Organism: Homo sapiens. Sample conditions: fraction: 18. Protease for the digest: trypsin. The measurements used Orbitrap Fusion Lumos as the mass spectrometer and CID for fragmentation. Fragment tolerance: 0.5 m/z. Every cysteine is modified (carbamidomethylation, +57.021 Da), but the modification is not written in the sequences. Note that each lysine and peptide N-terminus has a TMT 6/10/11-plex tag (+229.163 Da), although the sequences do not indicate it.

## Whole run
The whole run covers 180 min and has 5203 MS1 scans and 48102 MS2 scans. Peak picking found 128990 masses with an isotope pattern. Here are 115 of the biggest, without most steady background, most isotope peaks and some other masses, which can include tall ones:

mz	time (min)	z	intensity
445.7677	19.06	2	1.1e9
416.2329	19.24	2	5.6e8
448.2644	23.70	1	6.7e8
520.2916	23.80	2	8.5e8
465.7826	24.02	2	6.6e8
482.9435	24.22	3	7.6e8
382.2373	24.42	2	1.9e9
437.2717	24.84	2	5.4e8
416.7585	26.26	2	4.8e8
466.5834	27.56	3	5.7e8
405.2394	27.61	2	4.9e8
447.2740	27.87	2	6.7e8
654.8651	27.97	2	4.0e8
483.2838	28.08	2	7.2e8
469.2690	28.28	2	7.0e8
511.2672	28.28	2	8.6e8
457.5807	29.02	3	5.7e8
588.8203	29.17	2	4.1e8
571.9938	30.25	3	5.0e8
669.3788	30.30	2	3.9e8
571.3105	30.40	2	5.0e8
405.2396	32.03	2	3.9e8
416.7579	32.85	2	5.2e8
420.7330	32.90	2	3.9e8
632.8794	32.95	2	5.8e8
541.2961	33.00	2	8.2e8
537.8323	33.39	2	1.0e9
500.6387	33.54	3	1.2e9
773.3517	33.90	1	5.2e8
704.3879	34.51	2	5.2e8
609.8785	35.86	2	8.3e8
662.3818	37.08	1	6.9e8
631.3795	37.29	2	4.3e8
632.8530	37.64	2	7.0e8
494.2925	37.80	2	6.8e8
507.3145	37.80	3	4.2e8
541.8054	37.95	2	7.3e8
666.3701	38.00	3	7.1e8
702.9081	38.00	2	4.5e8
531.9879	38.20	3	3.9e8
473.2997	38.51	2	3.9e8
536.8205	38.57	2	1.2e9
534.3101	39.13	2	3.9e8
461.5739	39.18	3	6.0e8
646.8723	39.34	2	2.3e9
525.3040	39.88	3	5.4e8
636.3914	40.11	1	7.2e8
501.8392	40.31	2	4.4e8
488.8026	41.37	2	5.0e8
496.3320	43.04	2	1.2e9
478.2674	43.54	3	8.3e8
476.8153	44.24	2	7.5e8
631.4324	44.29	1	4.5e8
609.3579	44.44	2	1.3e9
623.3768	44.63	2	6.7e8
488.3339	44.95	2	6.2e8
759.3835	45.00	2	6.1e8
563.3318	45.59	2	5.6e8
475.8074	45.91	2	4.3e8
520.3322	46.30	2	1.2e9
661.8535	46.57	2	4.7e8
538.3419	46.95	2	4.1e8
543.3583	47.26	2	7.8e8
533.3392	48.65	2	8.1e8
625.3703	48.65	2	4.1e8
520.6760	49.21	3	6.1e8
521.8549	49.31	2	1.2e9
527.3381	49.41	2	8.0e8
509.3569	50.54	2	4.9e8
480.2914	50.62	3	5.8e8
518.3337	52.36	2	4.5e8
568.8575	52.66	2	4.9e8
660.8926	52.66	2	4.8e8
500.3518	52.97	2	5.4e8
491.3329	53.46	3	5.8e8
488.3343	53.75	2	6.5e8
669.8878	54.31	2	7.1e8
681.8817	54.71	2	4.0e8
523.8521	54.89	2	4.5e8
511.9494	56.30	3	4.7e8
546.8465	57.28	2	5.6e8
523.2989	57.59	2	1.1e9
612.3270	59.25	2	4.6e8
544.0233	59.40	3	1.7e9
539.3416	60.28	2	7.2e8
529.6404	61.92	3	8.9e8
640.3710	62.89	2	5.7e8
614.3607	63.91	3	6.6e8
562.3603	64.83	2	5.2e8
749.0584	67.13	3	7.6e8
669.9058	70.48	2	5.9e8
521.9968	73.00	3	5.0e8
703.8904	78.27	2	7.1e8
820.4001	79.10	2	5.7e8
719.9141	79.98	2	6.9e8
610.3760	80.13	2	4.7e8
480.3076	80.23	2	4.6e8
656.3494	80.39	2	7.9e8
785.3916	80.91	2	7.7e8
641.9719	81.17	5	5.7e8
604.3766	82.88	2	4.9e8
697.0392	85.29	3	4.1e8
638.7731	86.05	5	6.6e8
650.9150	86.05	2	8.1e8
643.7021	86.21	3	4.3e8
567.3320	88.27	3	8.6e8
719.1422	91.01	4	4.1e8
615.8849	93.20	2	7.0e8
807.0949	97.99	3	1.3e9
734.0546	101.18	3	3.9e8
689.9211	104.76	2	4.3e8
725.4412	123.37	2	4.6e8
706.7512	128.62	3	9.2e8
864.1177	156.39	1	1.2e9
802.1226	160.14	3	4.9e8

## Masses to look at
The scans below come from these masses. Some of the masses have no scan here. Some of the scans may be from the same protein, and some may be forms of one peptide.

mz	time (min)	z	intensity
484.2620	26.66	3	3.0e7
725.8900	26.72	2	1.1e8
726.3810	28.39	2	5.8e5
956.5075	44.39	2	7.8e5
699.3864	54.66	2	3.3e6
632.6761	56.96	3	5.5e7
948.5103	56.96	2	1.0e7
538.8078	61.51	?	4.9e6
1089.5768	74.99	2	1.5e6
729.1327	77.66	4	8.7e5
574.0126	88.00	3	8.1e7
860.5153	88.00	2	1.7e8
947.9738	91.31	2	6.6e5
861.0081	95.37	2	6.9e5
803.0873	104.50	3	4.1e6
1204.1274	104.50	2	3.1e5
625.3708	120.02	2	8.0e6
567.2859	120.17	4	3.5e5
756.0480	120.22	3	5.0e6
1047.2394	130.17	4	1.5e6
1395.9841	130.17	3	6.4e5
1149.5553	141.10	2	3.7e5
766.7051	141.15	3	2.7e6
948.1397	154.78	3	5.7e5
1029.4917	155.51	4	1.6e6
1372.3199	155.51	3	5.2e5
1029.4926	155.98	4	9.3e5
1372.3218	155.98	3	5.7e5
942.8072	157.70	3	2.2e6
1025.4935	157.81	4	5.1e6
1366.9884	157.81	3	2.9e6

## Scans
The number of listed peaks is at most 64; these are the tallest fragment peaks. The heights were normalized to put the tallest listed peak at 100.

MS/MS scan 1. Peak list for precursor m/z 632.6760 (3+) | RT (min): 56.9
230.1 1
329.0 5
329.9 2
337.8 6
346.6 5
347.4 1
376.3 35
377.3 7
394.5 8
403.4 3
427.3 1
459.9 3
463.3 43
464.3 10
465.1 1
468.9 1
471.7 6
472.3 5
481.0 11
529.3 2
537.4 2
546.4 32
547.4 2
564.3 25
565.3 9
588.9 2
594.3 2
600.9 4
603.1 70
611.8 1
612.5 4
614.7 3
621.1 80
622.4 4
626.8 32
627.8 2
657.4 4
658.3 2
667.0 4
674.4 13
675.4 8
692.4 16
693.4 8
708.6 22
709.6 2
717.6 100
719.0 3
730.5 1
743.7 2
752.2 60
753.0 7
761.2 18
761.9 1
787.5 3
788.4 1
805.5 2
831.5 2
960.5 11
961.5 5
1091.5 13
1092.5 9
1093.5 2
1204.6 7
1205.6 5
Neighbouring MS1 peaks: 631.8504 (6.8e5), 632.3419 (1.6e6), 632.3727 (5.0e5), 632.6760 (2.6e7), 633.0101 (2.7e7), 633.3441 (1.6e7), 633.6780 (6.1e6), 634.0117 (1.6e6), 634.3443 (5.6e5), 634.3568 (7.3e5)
What each peak is: y1 (376.3), y2 (463.3), y3 (564.3), y4 (692.4), y5 (805.5), y5(2+) (403.4), b3 (529.3), b6 (831.5), b7 (960.5), b7(2+) (481.0), b8 (1091.5), b8(2+) (546.4), b9 (1204.6), b9(2+) (603.1), b10(2+) (667.0), b11(2+) (717.6), y4-18 (674.4), y5-18 (787.5), y6-18(2+) (459.9), b11-18(2+) (708.6), b12-18(2+) (752.2), b12(2+) or y12-17(2+) (761.2), precursor-18(3+) (626.8), y1 M+1 (377.3), y2 M+1 (464.3), y3 M+1 (565.3), y4 M+1 (693.4), y5-18 M+1 (788.4), b7 M+1 (961.5), b8 M+1 (1092.5), b9 M+1 (1205.6)
Peptide candidates:
1) EVASNTEMIQTSK - 0.99
Source protein: Keratin, type I cytoskeletal 15 (KRT15, P19012) (or a close relative)

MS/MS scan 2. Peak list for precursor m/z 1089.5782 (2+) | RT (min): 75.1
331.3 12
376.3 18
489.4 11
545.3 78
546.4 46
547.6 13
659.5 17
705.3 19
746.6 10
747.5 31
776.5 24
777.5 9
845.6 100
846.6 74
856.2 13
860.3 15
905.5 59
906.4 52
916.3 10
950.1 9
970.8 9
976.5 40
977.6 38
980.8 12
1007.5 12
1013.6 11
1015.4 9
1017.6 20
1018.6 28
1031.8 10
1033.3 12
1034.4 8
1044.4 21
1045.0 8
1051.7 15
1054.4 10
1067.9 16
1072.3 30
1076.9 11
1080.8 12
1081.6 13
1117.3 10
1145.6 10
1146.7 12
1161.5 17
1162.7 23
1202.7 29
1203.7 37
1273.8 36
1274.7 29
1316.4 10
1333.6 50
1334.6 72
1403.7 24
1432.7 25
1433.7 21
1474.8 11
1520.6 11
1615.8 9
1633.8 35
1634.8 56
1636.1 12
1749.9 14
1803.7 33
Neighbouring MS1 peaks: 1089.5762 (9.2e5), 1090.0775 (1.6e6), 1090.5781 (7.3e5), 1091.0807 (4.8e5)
What each peak is: y1 (376.3), y2 (489.4), y3 (546.4), y4 (659.5), y5 (746.6), y6 (845.6), y8 (1017.6), y9 (1145.6), y10 (1202.7), y11 (1273.8), y14 (1633.8), b1 (331.3), b3 (545.3), b4 (705.3), b5 (776.5), b6 (905.5), b7 (976.5), b8 (1033.3), b9 (1161.5), b11 (1333.6), b12 (1432.7), b8-18 (1015.4), b14-17 (1615.8), precursor-18(2+) (1080.8), y3 M+1 (547.6), b5 M+1 (777.5), b8 M+1 (1034.4), y11 M+1 (1274.7), b12 M+1 (1433.7)
Peptide candidates:
1) TVDCAEAGQGDVSIGIK - 0.99
Source protein: Filamin-A (FLNA, P21333)

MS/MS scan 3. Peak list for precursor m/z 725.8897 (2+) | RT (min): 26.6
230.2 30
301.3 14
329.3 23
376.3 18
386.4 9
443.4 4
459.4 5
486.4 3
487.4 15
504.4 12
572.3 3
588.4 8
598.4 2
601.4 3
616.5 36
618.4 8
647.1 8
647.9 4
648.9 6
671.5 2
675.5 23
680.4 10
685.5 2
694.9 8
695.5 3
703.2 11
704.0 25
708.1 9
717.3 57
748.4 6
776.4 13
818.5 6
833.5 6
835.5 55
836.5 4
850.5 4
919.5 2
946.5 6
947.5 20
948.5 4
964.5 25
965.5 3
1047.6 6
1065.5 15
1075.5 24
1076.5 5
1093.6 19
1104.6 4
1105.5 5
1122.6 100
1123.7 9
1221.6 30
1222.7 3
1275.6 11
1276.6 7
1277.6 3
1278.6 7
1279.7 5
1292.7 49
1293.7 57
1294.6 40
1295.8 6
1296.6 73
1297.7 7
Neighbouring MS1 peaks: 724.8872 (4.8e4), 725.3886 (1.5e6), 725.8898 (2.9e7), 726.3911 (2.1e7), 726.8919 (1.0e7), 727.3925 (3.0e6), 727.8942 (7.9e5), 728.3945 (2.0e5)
What each peak is: y1 (376.3), y2 (504.4), y3 (618.4), y4 (675.5), y5 (835.5), y6 (964.5), y7 (1065.5), y8 (1122.6), b1 (329.3), b2 (386.4), b3 (487.4), b4 (616.5), b5 (776.4), b6 (833.5), b7 (947.5), b8 (1075.5), y2-18 (486.4), y3-17 (601.4), y5-17 (818.5), y6-18 (946.5), y8-18 (1104.6), y8-17 (1105.5), b4-18 (598.4), a1 (301.3), a3 (459.4), a4 (588.4), a5 (748.4), a7 (919.5), precursor-18(2+) (717.3), y5 M+1 (836.5), b7 M+1 (948.5), y6 M+1 (965.5), b8 M+1 (1076.5), y8 M+1 (1123.7)
Peptide candidates:
1) VGTECGNQK - 0.99
Source protein: Filamin-A (FLNA, P21333)

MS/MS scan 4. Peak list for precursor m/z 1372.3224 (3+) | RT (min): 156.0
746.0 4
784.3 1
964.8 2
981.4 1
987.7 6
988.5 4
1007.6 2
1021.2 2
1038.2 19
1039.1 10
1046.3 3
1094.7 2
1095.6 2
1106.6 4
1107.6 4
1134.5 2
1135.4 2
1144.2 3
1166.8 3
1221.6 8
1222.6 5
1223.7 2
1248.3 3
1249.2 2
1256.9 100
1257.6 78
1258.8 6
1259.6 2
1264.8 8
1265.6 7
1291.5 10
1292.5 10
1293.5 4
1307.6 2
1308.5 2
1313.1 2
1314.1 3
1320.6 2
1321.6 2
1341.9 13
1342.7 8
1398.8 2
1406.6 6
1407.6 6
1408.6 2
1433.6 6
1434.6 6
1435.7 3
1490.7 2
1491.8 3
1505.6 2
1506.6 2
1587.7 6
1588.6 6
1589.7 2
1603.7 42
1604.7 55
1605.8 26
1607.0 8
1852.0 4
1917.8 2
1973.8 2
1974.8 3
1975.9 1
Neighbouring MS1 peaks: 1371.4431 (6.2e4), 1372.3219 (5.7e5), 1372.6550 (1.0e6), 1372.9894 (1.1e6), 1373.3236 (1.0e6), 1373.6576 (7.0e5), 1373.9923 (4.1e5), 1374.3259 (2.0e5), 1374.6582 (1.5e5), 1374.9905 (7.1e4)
What each peak is: y8 (981.4), y11 (1291.5), y12 (1406.6), y13 (1505.6), y17 (1973.8), y17(2+) (987.7), y18(2+) (1038.2), y20(2+) (1144.2), y22(2+) (1256.9), y23(2+) (1313.1), y24(2+) (1341.9), b8 (1134.5), b9 (1320.6), b10 (1433.6), b11 (1490.7), b12 (1603.7), a9 (1292.5), y12 M+1 (1407.6), b10 M+1 (1434.6), y17 M+1 (1974.8)
Peptide candidates:
1) EAM[+15.9949]QQADDWLGIPQVITPEEIVDPNVDEHSVMTY - 0.90
Source protein: Filamin-A (FLNA, P21333)

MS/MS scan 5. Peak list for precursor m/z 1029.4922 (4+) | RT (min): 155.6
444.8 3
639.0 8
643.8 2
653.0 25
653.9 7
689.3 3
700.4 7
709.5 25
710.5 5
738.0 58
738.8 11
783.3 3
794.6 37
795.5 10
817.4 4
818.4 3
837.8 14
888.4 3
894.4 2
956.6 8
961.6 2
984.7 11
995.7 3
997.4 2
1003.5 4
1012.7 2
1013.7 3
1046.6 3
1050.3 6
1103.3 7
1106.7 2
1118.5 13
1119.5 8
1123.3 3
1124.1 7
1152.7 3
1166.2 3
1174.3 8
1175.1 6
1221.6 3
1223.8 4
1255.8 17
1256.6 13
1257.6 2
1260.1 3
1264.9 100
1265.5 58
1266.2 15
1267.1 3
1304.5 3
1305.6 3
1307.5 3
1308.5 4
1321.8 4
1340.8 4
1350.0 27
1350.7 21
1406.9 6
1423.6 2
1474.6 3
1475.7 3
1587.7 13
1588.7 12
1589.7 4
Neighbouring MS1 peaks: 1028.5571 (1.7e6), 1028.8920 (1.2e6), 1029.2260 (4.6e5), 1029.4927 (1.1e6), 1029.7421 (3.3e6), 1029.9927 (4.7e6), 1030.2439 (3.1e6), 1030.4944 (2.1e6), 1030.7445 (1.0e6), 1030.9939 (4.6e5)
What each peak is: y8 (997.4), y11 (1307.5), y17(2+) (995.7), y22(2+) (1264.9), y24(2+) (1350.0), b4 (689.3), b5 (817.4), b6 (888.4), b7 (1003.5), b8 (1118.5), b9 (1304.5), b9(2+) (653.0), b10(2+) (709.5), b11 (1474.6), b11(2+) (738.0), b12 (1587.7), b12(2+) (794.6), b15(2+) (956.6), y22-18(2+) (1255.8), b8 M+1 (1119.5), b9 M+1 (1305.6), b11 M+1 (1475.7), b12 M+1 (1588.7)
Peptide candidates:
1) EAMQQADDWLGIPQVITPEEIVDPNVDEHSVM[+15.9949]TY - 0.85
Source protein: Filamin-A (FLNA, P21333)

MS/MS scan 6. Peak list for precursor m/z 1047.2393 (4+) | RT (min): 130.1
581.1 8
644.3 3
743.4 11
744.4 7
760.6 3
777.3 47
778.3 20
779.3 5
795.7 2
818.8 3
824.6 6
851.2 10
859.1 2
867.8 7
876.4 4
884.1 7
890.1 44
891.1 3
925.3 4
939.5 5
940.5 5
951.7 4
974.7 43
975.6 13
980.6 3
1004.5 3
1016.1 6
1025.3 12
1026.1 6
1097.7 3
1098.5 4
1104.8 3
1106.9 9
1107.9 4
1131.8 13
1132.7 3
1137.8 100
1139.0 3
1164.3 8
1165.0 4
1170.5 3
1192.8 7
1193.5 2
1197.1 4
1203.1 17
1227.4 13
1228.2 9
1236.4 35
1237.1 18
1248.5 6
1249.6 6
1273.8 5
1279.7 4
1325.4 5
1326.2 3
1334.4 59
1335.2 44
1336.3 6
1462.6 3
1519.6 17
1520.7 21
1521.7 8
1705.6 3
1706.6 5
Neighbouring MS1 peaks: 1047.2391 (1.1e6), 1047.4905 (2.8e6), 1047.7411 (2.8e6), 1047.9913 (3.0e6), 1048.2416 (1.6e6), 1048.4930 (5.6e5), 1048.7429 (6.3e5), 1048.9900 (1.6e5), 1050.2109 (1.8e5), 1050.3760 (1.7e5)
What each peak is: y5 (581.1), y7 (777.3), y8 (876.4), y9 (1004.5), y11 (1248.5), y14 (1519.6), b15(2+) (974.7), b16(2+) (1025.3), b17(2+) (1106.9), b18(2+) (1164.3), b19(2+) (1192.8), b20(2+) (1236.4), b22(2+) (1334.4), b29(2+) (1705.6), y7 M+1 (778.3), y11 M+1 (1249.6)
Peptide candidates:
1) VEYTPYEEGLHSVDVTYDGSPVPSSPFQVPVTEGCD - 0.90
Source protein: Filamin-A (FLNA, P21333)

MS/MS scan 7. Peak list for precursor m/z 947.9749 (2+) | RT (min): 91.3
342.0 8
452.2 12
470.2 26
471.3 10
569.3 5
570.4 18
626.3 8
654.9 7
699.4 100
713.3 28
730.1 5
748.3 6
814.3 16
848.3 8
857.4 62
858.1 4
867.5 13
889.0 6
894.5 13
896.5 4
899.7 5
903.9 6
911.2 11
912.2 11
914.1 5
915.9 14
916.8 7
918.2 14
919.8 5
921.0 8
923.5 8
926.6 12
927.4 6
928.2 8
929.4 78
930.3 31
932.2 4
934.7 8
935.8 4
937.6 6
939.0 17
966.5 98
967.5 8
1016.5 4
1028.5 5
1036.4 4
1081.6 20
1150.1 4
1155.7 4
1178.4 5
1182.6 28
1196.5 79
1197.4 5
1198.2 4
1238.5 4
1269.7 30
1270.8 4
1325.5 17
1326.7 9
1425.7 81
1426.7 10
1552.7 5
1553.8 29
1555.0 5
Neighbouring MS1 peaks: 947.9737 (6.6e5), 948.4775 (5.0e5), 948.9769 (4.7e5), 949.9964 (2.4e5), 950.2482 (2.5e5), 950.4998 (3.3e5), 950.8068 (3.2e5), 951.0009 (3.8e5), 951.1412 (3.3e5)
What each peak is: y2 (342.0), y3 (470.2), y4 (569.3), y5 (626.3), y6 (713.3), y7 (814.3), y8 (929.4), y9 (1028.5), y11 (1196.5), y12 (1325.5), y14 (1552.7), b2 (471.3), b3 (570.4), b4 (699.4), b6 (867.5), b7 (966.5), b8 (1081.6), b9 (1182.6), b10 (1269.7), b12 (1425.7), b13 (1553.8), y3-18 (452.2), y11-18 (1178.4), precursor-18(2+) (939.0), y8 M+1 (930.3), b7 M+1 (967.5), y11 M+1 (1197.4), b10 M+1 (1270.8), b12 M+1 (1426.7), b13 M+1 (1555.0)
Peptide candidates:
1) LQVEPAVDTSGVQCY - 0.99
Source protein: Filamin-A (FLNA, P21333)

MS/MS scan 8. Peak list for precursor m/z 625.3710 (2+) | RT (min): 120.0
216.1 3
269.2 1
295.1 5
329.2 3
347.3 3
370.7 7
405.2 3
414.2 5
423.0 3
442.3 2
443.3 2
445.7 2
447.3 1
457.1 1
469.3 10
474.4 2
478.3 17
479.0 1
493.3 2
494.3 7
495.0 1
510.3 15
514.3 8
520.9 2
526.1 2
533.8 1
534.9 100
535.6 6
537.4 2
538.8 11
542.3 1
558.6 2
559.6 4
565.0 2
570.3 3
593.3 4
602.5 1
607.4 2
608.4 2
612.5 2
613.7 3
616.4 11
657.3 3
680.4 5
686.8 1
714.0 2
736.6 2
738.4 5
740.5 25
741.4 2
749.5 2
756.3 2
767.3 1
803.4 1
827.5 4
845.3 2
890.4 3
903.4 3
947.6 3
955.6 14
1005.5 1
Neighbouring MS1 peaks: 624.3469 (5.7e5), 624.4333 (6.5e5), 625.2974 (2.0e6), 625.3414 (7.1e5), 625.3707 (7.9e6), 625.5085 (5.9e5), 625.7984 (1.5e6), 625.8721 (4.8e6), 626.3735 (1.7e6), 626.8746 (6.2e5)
What each peak is: y2 (295.1), y4 (510.3), y6 (736.6), b3 (514.3), b5 (740.5), b6 (827.5), b7 (955.6), y3-18 (405.2), precursor-18(2+) (616.4), b5 M+1 (741.4)
Peptide candidates:
1) NVALLSQLY - 0.98
Source protein: ELAV-like protein 1 (ELAVL1, Q15717)

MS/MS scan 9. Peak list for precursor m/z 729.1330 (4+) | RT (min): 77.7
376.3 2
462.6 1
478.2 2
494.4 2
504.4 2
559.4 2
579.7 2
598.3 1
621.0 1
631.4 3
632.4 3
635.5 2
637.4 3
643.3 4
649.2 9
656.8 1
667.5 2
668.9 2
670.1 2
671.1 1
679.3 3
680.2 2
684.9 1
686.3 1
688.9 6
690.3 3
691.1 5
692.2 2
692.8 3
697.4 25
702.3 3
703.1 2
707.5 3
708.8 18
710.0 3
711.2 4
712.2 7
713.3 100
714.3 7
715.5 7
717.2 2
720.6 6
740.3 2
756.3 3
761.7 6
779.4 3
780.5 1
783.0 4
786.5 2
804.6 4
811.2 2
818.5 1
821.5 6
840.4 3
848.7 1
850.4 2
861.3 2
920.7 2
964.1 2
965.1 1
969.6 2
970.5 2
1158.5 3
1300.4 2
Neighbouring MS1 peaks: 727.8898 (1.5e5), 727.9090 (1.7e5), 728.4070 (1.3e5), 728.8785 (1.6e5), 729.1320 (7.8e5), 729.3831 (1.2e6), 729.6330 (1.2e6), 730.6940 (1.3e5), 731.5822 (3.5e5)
What each peak is: y4 (779.4), y14(3+) (649.2), b11(2+) (783.0), y4 M+1 (780.5)
Peptide candidates:
1) TIPWLENRVPENTM[+15.9949]HAM[+15.9949]QQK - 0.99
Source protein: Alpha-actinin-1 (ACTN1, P12814)

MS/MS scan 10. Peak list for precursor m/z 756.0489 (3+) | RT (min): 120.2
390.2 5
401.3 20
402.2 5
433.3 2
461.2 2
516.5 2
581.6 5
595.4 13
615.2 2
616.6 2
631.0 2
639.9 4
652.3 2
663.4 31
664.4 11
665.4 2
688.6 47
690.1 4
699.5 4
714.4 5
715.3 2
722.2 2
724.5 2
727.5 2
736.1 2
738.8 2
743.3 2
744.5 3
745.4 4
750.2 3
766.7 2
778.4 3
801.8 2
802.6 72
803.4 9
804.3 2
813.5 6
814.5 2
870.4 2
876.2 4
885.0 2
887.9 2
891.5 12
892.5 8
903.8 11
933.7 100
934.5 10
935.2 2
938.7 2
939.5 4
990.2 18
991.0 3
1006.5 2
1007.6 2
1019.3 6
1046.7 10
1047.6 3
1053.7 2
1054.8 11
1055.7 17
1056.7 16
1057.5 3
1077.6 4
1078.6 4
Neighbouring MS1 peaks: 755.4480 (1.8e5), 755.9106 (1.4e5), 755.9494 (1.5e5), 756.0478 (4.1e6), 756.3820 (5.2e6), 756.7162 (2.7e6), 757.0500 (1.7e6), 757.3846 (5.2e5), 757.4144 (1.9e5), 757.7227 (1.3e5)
What each peak is: y3 (401.3), y5 (663.4), y6 (778.4), y7 (891.5), y8 (1006.5), y9 (1077.6), y17(2+) (903.8), b1 (390.2), b5 (714.4), b6 (813.5), b7 (870.4), b10(2+) (595.4), b11(2+) (631.0), b12(2+) (688.6), b14(2+) (802.6), b16(2+) (933.7), b17(2+) (990.2), b18(2+) (1046.7), a2 (433.3), y3 M+1 (402.2), y5 M+1 (664.4), b5 M+1 (715.3), b6 M+1 (814.5), y7 M+1 (892.5), y8 M+1 (1007.6)
Peptide candidates:
1) CAPGVVGPAEADIDFDIIR with a sodium ion in place of a proton (+21.982 Da) (unlocalised) - 0.90
Source protein: Filamin-A (FLNA, P21333)

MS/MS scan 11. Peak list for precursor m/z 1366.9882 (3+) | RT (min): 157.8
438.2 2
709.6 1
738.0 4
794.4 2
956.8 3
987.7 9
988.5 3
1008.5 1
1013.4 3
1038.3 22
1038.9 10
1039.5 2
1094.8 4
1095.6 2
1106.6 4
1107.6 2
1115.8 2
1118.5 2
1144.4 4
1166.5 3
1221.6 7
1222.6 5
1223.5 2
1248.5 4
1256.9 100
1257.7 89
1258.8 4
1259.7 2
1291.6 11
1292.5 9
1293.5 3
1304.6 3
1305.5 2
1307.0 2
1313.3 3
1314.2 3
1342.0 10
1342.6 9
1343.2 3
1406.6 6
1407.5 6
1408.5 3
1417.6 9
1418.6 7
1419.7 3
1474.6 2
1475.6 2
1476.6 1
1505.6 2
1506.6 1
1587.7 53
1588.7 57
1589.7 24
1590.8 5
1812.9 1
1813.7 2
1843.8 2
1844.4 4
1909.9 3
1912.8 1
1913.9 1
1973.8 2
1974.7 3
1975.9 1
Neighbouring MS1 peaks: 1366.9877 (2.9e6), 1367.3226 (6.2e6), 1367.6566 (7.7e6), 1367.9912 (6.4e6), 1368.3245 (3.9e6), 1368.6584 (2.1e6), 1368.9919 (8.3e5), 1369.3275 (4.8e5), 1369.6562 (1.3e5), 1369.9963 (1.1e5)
Against scan 5, the neutral mass is about 16.00 Da lighter. The peaks in common include that scan's b8, b9 and b12. Moved by the same mass, divided by the ion's charge: scan 5's y11 to 1291.6, y17(2+) to 987.7, y22(2+) to 1256.9, y24(2+) to 1342.0.
What each peak is: y11 (1291.6), y12 (1406.6), y13 (1505.6), y17 (1973.8), y17(2+) (987.7), y18(2+) (1038.3), y19(2+) (1094.8), y20(2+) (1144.4), y22(2+) (1256.9), y23(2+) (1313.3), y24(2+) (1342.0), b8 (1118.5), b9 (1304.6), b10 (1417.6), b12 (1587.7), b14 (1812.9), y11 M+1 (1292.5), b9 M+1 (1305.5), y12 M+1 (1407.5), b10 M+1 (1418.6), y13 M+1 (1506.6), b12 M+1 (1588.7), b14 M+1 (1813.7)
Peptide candidates:
1) EAMQQADDWLGIPQVITPEEIVDPNVDEHSVMTY - 0.90
Source protein: Filamin-A (FLNA, P21333)

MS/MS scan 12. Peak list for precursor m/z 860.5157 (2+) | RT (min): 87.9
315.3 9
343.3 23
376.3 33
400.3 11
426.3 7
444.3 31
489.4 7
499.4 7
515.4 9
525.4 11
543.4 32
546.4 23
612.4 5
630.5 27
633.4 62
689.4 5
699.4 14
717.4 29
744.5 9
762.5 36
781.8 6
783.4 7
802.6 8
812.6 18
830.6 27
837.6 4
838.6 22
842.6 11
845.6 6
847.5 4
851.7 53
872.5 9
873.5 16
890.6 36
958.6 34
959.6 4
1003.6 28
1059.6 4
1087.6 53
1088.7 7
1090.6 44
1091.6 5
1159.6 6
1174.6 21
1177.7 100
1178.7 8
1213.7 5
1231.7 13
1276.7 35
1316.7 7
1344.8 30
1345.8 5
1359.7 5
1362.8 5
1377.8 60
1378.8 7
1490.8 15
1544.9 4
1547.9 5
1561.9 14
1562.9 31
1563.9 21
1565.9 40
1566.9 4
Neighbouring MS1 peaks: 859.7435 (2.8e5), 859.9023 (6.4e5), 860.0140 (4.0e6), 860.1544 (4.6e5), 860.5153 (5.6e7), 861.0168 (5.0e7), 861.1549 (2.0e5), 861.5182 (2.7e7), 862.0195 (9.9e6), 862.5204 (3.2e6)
What each peak is: y1 (376.3), y2 (489.4), y3 (546.4), y4 (633.4), y5 (762.5), y6 (890.6), y7 (1003.6), y8 (1090.6), y9 (1177.7), y10 (1276.7), y11 (1377.8), b1 (343.3), b2 (444.3), b3 (543.4), b4 (630.5), b5 (717.4), b6 (830.6), b7 (958.6), b8 (1087.6), b9 (1174.6), b10 (1231.7), b11 (1344.8), y5-18 (744.5), y6-18 (872.5), y6-17 (873.5), y9-18 (1159.6), y11-18 (1359.7), b2-18 (426.3), b3-18 (525.4), b4-18 (612.4), b5-18 (699.4), b6-18 (812.6), b10-18 (1213.7), a1 (315.3), a3 (515.4), a6 (802.6), a8 (1059.6), a11 (1316.7), precursor-18(2+) (851.7), b7 M+1 (959.6), b8 M+1 (1088.7), y8 M+1 (1091.6), y9 M+1 (1178.7), b11 M+1 (1345.8), y11 M+1 (1378.8)
Peptide candidates:
1) LTVSSLQESGLK - 0.99
Source protein: Filamin-A (FLNA, P21333)

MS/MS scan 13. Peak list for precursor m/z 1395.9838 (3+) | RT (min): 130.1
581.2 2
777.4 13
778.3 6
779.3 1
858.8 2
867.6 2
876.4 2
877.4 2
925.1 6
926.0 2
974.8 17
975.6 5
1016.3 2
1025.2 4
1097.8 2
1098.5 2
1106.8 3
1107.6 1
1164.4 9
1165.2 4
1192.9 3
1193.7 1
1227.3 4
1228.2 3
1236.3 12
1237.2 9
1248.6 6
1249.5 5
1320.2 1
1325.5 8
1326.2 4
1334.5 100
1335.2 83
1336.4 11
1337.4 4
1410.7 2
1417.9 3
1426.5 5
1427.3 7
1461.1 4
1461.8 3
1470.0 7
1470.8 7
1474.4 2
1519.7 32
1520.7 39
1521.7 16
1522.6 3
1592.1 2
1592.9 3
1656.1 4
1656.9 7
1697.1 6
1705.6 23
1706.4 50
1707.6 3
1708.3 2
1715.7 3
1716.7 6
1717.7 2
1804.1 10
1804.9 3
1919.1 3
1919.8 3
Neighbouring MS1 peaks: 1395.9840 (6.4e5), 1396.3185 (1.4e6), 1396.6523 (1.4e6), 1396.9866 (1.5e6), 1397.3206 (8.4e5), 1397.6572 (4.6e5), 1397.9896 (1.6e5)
The same neutral mass as scan 6, at another charge and at about the same time. The peaks in common include scan 6's b20(2+), b22(2+), b29(2+), y5, y7, y8, y11 and y14.
What each peak is: y5 (581.2), y7 (777.4), y8 (876.4), y11 (1248.6), y12 (1335.2), y14 (1519.7), y16 (1715.7), b10 (1410.7), b13(2+) (867.6), b14(2+) (925.1), b15(2+) (974.8), b16(2+) (1025.2), b18(2+) (1164.4), b19(2+) (1192.9), b20(2+) (1236.3), b22(2+) (1334.5), b24(2+) (1426.5), b25(2+) (1470.0), b29(2+) (1705.6), y7 M+1 (778.3), y8 M+1 (877.4), y11 M+1 (1249.5), y12 M+1 (1336.4)
Peptide candidates:
1) VEYTPYEEGLHSVDVTYDGSPVPSSPFQVPVTEGCD - 0.90
Source protein: Filamin-A (FLNA, P21333)

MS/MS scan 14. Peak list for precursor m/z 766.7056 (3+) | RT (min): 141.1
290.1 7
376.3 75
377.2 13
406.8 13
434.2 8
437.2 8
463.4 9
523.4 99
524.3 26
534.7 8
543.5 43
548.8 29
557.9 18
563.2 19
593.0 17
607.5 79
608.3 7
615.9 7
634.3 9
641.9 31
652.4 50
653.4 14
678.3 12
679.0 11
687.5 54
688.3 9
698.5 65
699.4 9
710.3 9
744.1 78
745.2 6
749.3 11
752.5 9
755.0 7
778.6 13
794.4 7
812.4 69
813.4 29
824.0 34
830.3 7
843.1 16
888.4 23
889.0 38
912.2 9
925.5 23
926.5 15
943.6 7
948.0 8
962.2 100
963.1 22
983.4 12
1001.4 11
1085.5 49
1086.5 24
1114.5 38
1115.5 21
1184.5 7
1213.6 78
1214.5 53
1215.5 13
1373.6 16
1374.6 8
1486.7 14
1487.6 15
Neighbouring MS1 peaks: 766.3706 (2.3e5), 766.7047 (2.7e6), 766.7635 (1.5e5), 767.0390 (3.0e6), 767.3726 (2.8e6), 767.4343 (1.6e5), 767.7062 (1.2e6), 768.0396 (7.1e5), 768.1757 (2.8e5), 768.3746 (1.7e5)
What each peak is: y1 (376.3), y2 (523.4), y3 (652.4), y4 (812.4), y4(2+) (406.8), y5 (925.5), y5(2+) (463.4), y6 (1085.5), y6(2+) (543.5), y7 (1184.5), y7(2+) (593.0), y11(2+) (830.3), b6 (1001.4), b7 (1114.5), b7(2+) (557.9), b8 (1213.6), b8(2+) (607.5), b9 (1373.6), b9(2+) (687.5), b10 (1486.7), b10(2+) (744.1), b11(2+) (824.0), b13(2+) (962.2), y3-18 (634.3), y4-18 (794.4), b6-18 (983.4), b7-18(2+) (548.8), b9-18(2+) (678.3), b12(2+) or y12(2+) (888.4), y3 M+1 (653.4), y4 M+1 (813.4), y5 M+1 (926.5), y6 M+1 (1086.5), b7 M+1 (1115.5), b8 M+1 (1214.5), b9 M+1 (1374.6), b10 M+1 (1487.6)
Peptide candidates:
1) FFDCDSLVCLCEFK - 0.99
Source protein: p21-activated protein kinase-interacting protein 1 (PAK1IP1, Q9NWT1)

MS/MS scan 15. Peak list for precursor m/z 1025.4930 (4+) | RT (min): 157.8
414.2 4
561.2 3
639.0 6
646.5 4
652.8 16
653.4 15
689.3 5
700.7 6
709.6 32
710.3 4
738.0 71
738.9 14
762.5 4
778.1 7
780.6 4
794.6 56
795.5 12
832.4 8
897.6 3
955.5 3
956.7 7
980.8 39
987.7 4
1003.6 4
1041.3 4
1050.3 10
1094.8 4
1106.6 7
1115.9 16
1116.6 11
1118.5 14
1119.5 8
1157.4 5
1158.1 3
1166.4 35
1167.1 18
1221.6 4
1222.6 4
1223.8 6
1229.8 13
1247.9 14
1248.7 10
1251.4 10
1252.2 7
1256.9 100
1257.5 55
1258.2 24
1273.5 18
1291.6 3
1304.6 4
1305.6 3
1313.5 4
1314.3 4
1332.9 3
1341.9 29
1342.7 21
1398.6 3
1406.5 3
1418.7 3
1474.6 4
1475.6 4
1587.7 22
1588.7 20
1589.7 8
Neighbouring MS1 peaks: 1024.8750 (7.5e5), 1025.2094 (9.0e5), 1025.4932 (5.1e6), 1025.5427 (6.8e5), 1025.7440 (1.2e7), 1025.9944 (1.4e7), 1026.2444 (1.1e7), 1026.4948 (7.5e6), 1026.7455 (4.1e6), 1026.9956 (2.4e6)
The same neutral mass as scan 11, in a different charge state and at about the same time. Recurring here: scan 11's b12, y11, y12, y17(2+), y19(2+), y22(2+), y23(2+) and y24(2+).
What each peak is: y3 (414.2), y11 (1291.6), y11(2+) (646.5), y12 (1406.5), y17(2+) (987.7), y19(2+) (1094.8), y22(2+) (1256.9), y23(2+) (1313.5), y24(2+) (1341.9), b3 (561.2), b4 (689.3), b7 (1003.6), b8 (1118.5), b9 (1304.6), b9(2+) (652.8), b10(2+) (709.6), b11 (1474.6), b11(2+) (738.0), b12 (1587.7), b12(2+) (794.6), y11-18 (1273.5), b8 M+1 (1119.5), b9 M+1 (1305.6), b11 M+1 (1475.6), b12 M+1 (1588.7)
Peptide candidates:
1) EAMQQADDWLGIPQVITPEEIVDPNVDEHSVMTY - 0.90
Source protein: Filamin-A (FLNA, P21333)

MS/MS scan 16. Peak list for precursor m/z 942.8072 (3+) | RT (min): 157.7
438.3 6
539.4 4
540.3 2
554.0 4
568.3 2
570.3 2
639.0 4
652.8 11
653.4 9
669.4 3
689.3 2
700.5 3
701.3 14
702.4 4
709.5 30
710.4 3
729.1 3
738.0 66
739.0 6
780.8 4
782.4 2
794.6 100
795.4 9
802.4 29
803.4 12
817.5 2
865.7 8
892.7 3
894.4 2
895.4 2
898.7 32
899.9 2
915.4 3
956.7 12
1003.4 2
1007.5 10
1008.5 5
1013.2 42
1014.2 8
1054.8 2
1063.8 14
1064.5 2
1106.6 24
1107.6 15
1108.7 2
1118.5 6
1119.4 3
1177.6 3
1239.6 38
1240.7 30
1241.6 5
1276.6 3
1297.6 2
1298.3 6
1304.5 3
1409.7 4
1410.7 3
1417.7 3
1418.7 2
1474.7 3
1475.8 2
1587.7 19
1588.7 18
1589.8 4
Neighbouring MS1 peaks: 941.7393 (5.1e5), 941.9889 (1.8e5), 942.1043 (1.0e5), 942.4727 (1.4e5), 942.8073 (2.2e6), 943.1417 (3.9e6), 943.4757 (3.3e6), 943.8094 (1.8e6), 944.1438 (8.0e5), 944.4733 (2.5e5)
Relative to scan 11, the neutral mass is about 1272.54 Da lighter. The peaks in common include scan 11's b8, b9, b10 and b12. Shifted by that mass: that scan's y17 to 701.3 (y6 here).
What each peak is: y6 (701.3), y7 (802.4), y8 (915.4), y11 (1239.6), y13 (1409.7), b4 (689.3), b5 (817.5), b7 (1003.4), b8 (1118.5), b9 (1304.5), b9(2+) (652.8), b10 (1417.7), b10(2+) (709.5), b11 (1474.7), b11(2+) (738.0), b12 (1587.7), b12(2+) (794.6), b15(2+) (956.7), b16(2+) (1013.2), b17(2+) (1063.8), b21(2+) (1297.6), y6 M+1 (702.4), y7 M+1 (803.4), b8 M+1 (1119.4), y11 M+1 (1240.7), y13 M+1 (1410.7), b10 M+1 (1418.7), b11 M+1 (1475.8), b12 M+1 (1588.7)
Peptide candidates:
1) EAMQQADDWLGIPQVITPEEIVD - 0.90
Source protein: Filamin-A (FLNA, P21333)

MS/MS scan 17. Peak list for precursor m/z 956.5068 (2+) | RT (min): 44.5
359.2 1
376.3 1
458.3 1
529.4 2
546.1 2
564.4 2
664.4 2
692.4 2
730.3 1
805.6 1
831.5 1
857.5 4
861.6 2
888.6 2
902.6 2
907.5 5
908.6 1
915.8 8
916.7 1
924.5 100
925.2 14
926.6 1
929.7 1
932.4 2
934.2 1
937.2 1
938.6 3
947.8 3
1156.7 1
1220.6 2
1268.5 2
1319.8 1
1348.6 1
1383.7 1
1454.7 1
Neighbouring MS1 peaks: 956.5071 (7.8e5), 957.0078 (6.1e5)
Against scan 1, this peptide measures about 15.99 Da heavier. Shared peaks include that scan's b6 and y4. Shifted by that mass: scan 1's b9 to 1220.6.
What each peak is: y4 (692.4), b6 (831.5), b9 (1220.6), precursor-18(2+) (947.8)
Peptide candidates:
1) EVASNTEM[+15.9949]IQTSK - 0.90
Source protein: Keratin, type I cytoskeletal 15 (KRT15, P19012) (or a close relative)

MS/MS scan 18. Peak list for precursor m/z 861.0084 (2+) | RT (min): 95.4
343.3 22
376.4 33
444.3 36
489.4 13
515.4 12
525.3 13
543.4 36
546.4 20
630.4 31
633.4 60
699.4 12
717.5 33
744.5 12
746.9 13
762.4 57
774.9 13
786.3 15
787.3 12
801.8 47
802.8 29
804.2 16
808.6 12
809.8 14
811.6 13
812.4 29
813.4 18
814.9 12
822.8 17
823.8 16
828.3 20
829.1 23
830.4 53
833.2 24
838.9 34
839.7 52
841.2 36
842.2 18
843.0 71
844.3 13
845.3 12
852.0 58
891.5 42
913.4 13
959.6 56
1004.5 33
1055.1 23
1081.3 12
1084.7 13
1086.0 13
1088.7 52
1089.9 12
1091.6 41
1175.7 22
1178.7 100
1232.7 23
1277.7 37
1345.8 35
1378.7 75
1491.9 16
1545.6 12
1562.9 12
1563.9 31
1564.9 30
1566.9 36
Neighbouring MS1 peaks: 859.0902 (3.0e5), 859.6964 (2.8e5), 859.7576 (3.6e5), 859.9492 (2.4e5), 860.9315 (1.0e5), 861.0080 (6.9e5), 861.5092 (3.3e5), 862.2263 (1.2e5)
Against scan 12, the neutral mass is about 0.99 Da heavier. The peaks in common include that scan's b3, b4, b5, y1, y2, y3, y4 and y5.
What each peak is: y1 (376.4), y2 (489.4), y3 (546.4), y4 (633.4), y5 (762.4), y6 (891.5), y7 (1004.5), y8 (1091.6), y9 (1178.7), y10 (1277.7), y11 (1378.7), b1 (343.3), b2 (444.3), b3 (543.4), b4 (630.4), b5 (717.5), b7 (959.6), b8 (1088.7), b9 (1175.7), b10 (1232.7), b11 (1345.8), y5-18 (744.5), b5-18 (699.4), b6-18 (812.4), a3 (515.4), precursor-18(2+) (852.0), b6-18 M+1 (813.4)
Peptide candidates:
1) LTVSSLQ[+0.9840]ESGLK - 0.99
Source protein: Filamin-A (FLNA, P21333)

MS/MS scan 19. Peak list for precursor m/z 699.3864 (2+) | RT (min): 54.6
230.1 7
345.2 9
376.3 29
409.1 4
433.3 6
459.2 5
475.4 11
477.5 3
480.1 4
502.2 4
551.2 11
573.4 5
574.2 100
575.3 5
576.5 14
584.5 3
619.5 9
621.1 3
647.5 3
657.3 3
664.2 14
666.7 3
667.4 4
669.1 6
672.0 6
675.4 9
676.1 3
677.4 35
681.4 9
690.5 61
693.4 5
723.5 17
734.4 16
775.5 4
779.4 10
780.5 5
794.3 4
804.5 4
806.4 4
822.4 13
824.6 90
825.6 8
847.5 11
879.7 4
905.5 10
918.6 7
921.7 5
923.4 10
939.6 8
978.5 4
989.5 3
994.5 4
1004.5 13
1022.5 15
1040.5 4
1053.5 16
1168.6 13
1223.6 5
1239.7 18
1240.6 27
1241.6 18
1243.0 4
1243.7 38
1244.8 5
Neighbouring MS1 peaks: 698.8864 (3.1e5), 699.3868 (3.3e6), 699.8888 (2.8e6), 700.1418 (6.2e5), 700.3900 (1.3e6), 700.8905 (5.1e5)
What each peak is: y1 (376.3), y2 (475.4), y3 (576.5), y4 (723.5), y5 (824.6), y6 (939.6), y7 (1053.5), b1 (345.2), b2 (459.2), b3 (574.2), b4 (675.4), b5 (822.4), b6 (923.4), b7 (1022.5), y5-18 (806.4), y6-18 (921.7), b4-18 (657.3), b5-18 (804.5), b6-18 (905.5), b7-18 (1004.5), a7 (994.5), precursor-18(2+) (690.5), b3 M+1 (575.3), y5 M+1 (825.6)
Peptide candidates:
1) DNDTFTVK - 0.99
Source protein: Filamin-A (FLNA, P21333) (or a close relative)

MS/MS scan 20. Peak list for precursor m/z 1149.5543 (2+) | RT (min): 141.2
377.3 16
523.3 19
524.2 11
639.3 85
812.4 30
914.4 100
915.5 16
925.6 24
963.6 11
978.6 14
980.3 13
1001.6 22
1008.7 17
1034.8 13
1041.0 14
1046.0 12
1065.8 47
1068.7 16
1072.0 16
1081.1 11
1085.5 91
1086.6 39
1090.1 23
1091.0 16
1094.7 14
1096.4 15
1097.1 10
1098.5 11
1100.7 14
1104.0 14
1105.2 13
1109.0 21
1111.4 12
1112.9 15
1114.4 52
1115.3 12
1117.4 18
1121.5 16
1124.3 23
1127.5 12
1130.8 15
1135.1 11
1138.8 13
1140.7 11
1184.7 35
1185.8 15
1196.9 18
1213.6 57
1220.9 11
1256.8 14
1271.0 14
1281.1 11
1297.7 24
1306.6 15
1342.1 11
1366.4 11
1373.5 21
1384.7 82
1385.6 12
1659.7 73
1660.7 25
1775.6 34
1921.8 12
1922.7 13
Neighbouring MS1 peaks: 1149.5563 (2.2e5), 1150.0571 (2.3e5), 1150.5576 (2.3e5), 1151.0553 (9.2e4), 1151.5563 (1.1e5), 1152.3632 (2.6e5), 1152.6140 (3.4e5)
The same neutral mass as scan 14, at another charge and at about the same time. Shared peaks include that scan's b7, b8, b9, y2, y4, y5, y6 and y7.
What each peak is: y2 (523.3), y4 (812.4), y5 (925.6), y6 (1085.5), y7 (1184.7), y8 (1297.7), y9 (1384.7), y11 (1659.7), y13 (1921.8), b1 (377.3), b3 (639.3), b5 (914.4), b7 (1114.4), b8 (1213.6), b9 (1373.5), b12 (1775.6), precursor-18(2+) (1140.7), b5 M+1 (915.5), y6 M+1 (1086.6), b7 M+1 (1115.3), y7 M+1 (1185.8), y9 M+1 (1385.6), y11 M+1 (1660.7), y13 M+1 (1922.7)
Peptide candidates:
1) FFDCDSLVCLCEFK - 0.99
Source protein: p21-activated protein kinase-interacting protein 1 (PAK1IP1, Q9NWT1)

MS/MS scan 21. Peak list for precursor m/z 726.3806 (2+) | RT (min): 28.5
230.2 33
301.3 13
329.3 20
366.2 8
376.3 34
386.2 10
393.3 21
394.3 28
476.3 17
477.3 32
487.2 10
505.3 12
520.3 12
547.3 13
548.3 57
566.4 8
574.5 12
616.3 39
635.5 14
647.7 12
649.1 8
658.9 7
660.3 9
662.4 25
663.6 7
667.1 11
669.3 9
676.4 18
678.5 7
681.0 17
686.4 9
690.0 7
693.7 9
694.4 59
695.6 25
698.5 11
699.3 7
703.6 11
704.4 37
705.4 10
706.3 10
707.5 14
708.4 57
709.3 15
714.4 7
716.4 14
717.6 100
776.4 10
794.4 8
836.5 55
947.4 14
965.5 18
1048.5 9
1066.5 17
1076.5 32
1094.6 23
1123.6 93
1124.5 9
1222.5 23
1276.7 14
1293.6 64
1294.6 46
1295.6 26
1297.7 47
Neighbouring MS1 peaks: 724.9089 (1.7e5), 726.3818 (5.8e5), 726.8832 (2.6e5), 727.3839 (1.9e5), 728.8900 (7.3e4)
Compared with scan 3, this peptide measures about 0.98 Da heavier. Shared peaks include scan 3's b1, b2, b4, b5, b7 and y1.
What each peak is: y1 (376.3), y2 (505.3), y4 (676.4), y5 (836.5), y6 (965.5), y7 (1066.5), y8 (1123.6), b1 (329.3), b2 (386.2), b4 (616.3), b5 (776.4), b7 (947.4), b8 (1076.5), a1 (301.3), y7-18 or a8 (1048.5), precursor-18(2+) (717.6), y8 M+1 (1124.5)
Peptide candidates:
1) VGTECGNQ[+0.9840]K - 0.99
Source protein: Filamin-A (FLNA, P21333)

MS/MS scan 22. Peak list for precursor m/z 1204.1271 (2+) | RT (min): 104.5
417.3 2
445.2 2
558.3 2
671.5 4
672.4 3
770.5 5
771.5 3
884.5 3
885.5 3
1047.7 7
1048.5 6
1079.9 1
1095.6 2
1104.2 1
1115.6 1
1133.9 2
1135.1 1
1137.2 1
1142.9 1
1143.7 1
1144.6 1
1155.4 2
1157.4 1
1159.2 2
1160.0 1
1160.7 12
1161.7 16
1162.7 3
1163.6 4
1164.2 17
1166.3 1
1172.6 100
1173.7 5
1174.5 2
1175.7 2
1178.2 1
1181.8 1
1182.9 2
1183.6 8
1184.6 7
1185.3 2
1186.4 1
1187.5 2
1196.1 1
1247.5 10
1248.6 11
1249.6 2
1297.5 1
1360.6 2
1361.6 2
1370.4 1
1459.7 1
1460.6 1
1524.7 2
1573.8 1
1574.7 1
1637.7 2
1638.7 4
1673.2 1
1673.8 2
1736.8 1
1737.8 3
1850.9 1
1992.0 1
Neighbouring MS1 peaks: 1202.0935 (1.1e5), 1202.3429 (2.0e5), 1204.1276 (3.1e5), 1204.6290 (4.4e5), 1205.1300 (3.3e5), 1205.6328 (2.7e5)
What each peak is: y10 (1247.5), b2 (445.2), b3 (558.3), b4 (671.5), b5 (770.5), b6 (884.5), b7 (1047.7), b8 (1160.7), b5 M+1 (771.5)
Peptide candidates:
1) TNLIVNYLPQNM[+15.9949]TQDELR - 0.90
Source protein: ELAV-like protein 1 (ELAVL1, Q15717)

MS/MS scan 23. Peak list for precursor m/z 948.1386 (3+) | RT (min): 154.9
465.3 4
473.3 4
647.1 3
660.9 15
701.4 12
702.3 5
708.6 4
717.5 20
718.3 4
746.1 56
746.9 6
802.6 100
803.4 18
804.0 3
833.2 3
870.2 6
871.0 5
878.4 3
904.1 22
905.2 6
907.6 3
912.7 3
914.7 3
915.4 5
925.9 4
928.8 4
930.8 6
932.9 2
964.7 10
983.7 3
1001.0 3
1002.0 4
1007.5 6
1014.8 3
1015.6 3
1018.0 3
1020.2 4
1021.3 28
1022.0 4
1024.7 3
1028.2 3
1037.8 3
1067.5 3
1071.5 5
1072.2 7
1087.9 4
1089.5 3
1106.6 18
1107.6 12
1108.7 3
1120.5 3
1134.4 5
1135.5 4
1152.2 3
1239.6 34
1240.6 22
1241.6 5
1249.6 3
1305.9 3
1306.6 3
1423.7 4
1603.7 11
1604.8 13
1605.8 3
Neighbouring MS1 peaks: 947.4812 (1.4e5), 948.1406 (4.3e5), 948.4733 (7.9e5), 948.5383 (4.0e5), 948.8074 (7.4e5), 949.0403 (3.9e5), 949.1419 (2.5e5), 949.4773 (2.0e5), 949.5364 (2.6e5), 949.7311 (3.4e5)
Against scan 16, the neutral mass is about 15.99 Da heavier. Recurring here: scan 16's y6, y8 and y11. Moved by the same mass, divided by the ion's charge: that scan's b8 to 1134.4, b9(2+) to 660.9, b10(2+) to 717.5, b11(2+) to 746.1, b12 to 1603.7.
What each peak is: y6 (701.4), y8 (915.4), y11 (1239.6), b8 (1134.4), b9(2+) (660.9), b10(2+) (717.5), b11(2+) (746.1), b12 (1603.7), b12(2+) (802.6), b15(2+) (964.7), b16(2+) (1021.3), b17(2+) (1071.5), y6 M+1 (702.3), b8 M+1 (1135.5), y11 M+1 (1240.6), b12 M+1 (1604.8)
Peptide candidates:
1) EAM[+15.9949]QQADDWLGIPQVITPEEIVD - 0.90
Source protein: Filamin-A (FLNA, P21333)

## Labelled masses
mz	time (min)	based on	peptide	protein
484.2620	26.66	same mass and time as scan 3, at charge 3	VGTECGNQK	FLNA
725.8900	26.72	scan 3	VGTECGNQK	FLNA
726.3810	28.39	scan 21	VGTECGNQ[+0.9840]K	FLNA
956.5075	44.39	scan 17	EVASNTEM[+15.9949]IQTSK	KRT15 (or a close relative)
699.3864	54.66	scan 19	DNDTFTVK	FLNA (or a close relative)
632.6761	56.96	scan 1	EVASNTEMIQTSK	KRT15 (or a close relative)
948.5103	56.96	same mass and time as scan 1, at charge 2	EVASNTEMIQTSK	KRT15 (or a close relative)
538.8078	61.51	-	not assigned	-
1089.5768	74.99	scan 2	TVDCAEAGQGDVSIGIK	FLNA
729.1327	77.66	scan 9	TIPWLENRVPENTM[+15.9949]HAM[+15.9949]QQK	ACTN1
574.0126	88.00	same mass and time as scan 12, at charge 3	LTVSSLQESGLK	FLNA
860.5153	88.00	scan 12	LTVSSLQESGLK	FLNA
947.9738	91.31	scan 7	LQVEPAVDTSGVQCY	FLNA
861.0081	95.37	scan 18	LTVSSLQ[+0.9840]ESGLK	FLNA
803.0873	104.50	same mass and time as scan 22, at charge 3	TNLIVNYLPQNM[+15.9949]TQDELR	ELAVL1
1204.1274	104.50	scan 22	TNLIVNYLPQNM[+15.9949]TQDELR	ELAVL1
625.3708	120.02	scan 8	NVALLSQLY	ELAVL1
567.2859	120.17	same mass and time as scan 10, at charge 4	CAPGVVGPAEADIDFDIIR with a sodium ion in place of a proton (+21.982 Da) (unlocalised)	FLNA
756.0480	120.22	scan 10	CAPGVVGPAEADIDFDIIR + a sodium ion in place of a proton (+21.982 Da) (site open)	FLNA
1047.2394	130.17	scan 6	VEYTPYEEGLHSVDVTYDGSPVPSSPFQVPVTEGCD	FLNA
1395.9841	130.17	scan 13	VEYTPYEEGLHSVDVTYDGSPVPSSPFQVPVTEGCD	FLNA
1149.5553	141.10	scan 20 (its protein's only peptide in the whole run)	FFDCDSLVCLCEFK	PAK1IP1 (rests on one peptide)
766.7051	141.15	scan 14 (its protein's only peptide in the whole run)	FFDCDSLVCLCEFK	PAK1IP1 (rests on one peptide)
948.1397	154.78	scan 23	EAM[+15.9949]QQADDWLGIPQVITPEEIVD	FLNA
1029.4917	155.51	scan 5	EAMQQADDWLGIPQVITPEEIVDPNVDEHSVM[+15.9949]TY	FLNA
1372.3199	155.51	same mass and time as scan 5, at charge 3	EAMQQADDWLGIPQVITPEEIVDPNVDEHSVM[+15.9949]TY	FLNA
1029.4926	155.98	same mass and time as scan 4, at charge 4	EAM[+15.9949]QQADDWLGIPQVITPEEIVDPNVDEHSVMTY	FLNA
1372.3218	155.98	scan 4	EAM[+15.9949]QQADDWLGIPQVITPEEIVDPNVDEHSVMTY	FLNA
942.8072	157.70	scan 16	EAMQQADDWLGIPQVITPEEIVD	FLNA
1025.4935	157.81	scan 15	EAMQQADDWLGIPQVITPEEIVDPNVDEHSVMTY	FLNA
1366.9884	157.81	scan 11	EAMQQADDWLGIPQVITPEEIVDPNVDEHSVMTY	FLNA

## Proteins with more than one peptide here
- Scans 2, 3, 4, 5, 6, 7, 10, 11, 12, 13, 15, 16, 18, 19, 21 and 23: 9 peptides of Filamin-A (FLNA, P21333). These scans cover residues 227-260, 570-578, 793-828, 830-837, 1247-1261, 1319-1354 and 2335-2346 of its 2647 residues. 1 of the peptides could also come from a close relative.
- Scans 8 and 22: 2 peptides of ELAV-like protein 1 (ELAVL1, Q15717). These scans cover residues 20-37 and 192-200 of its 326 residues.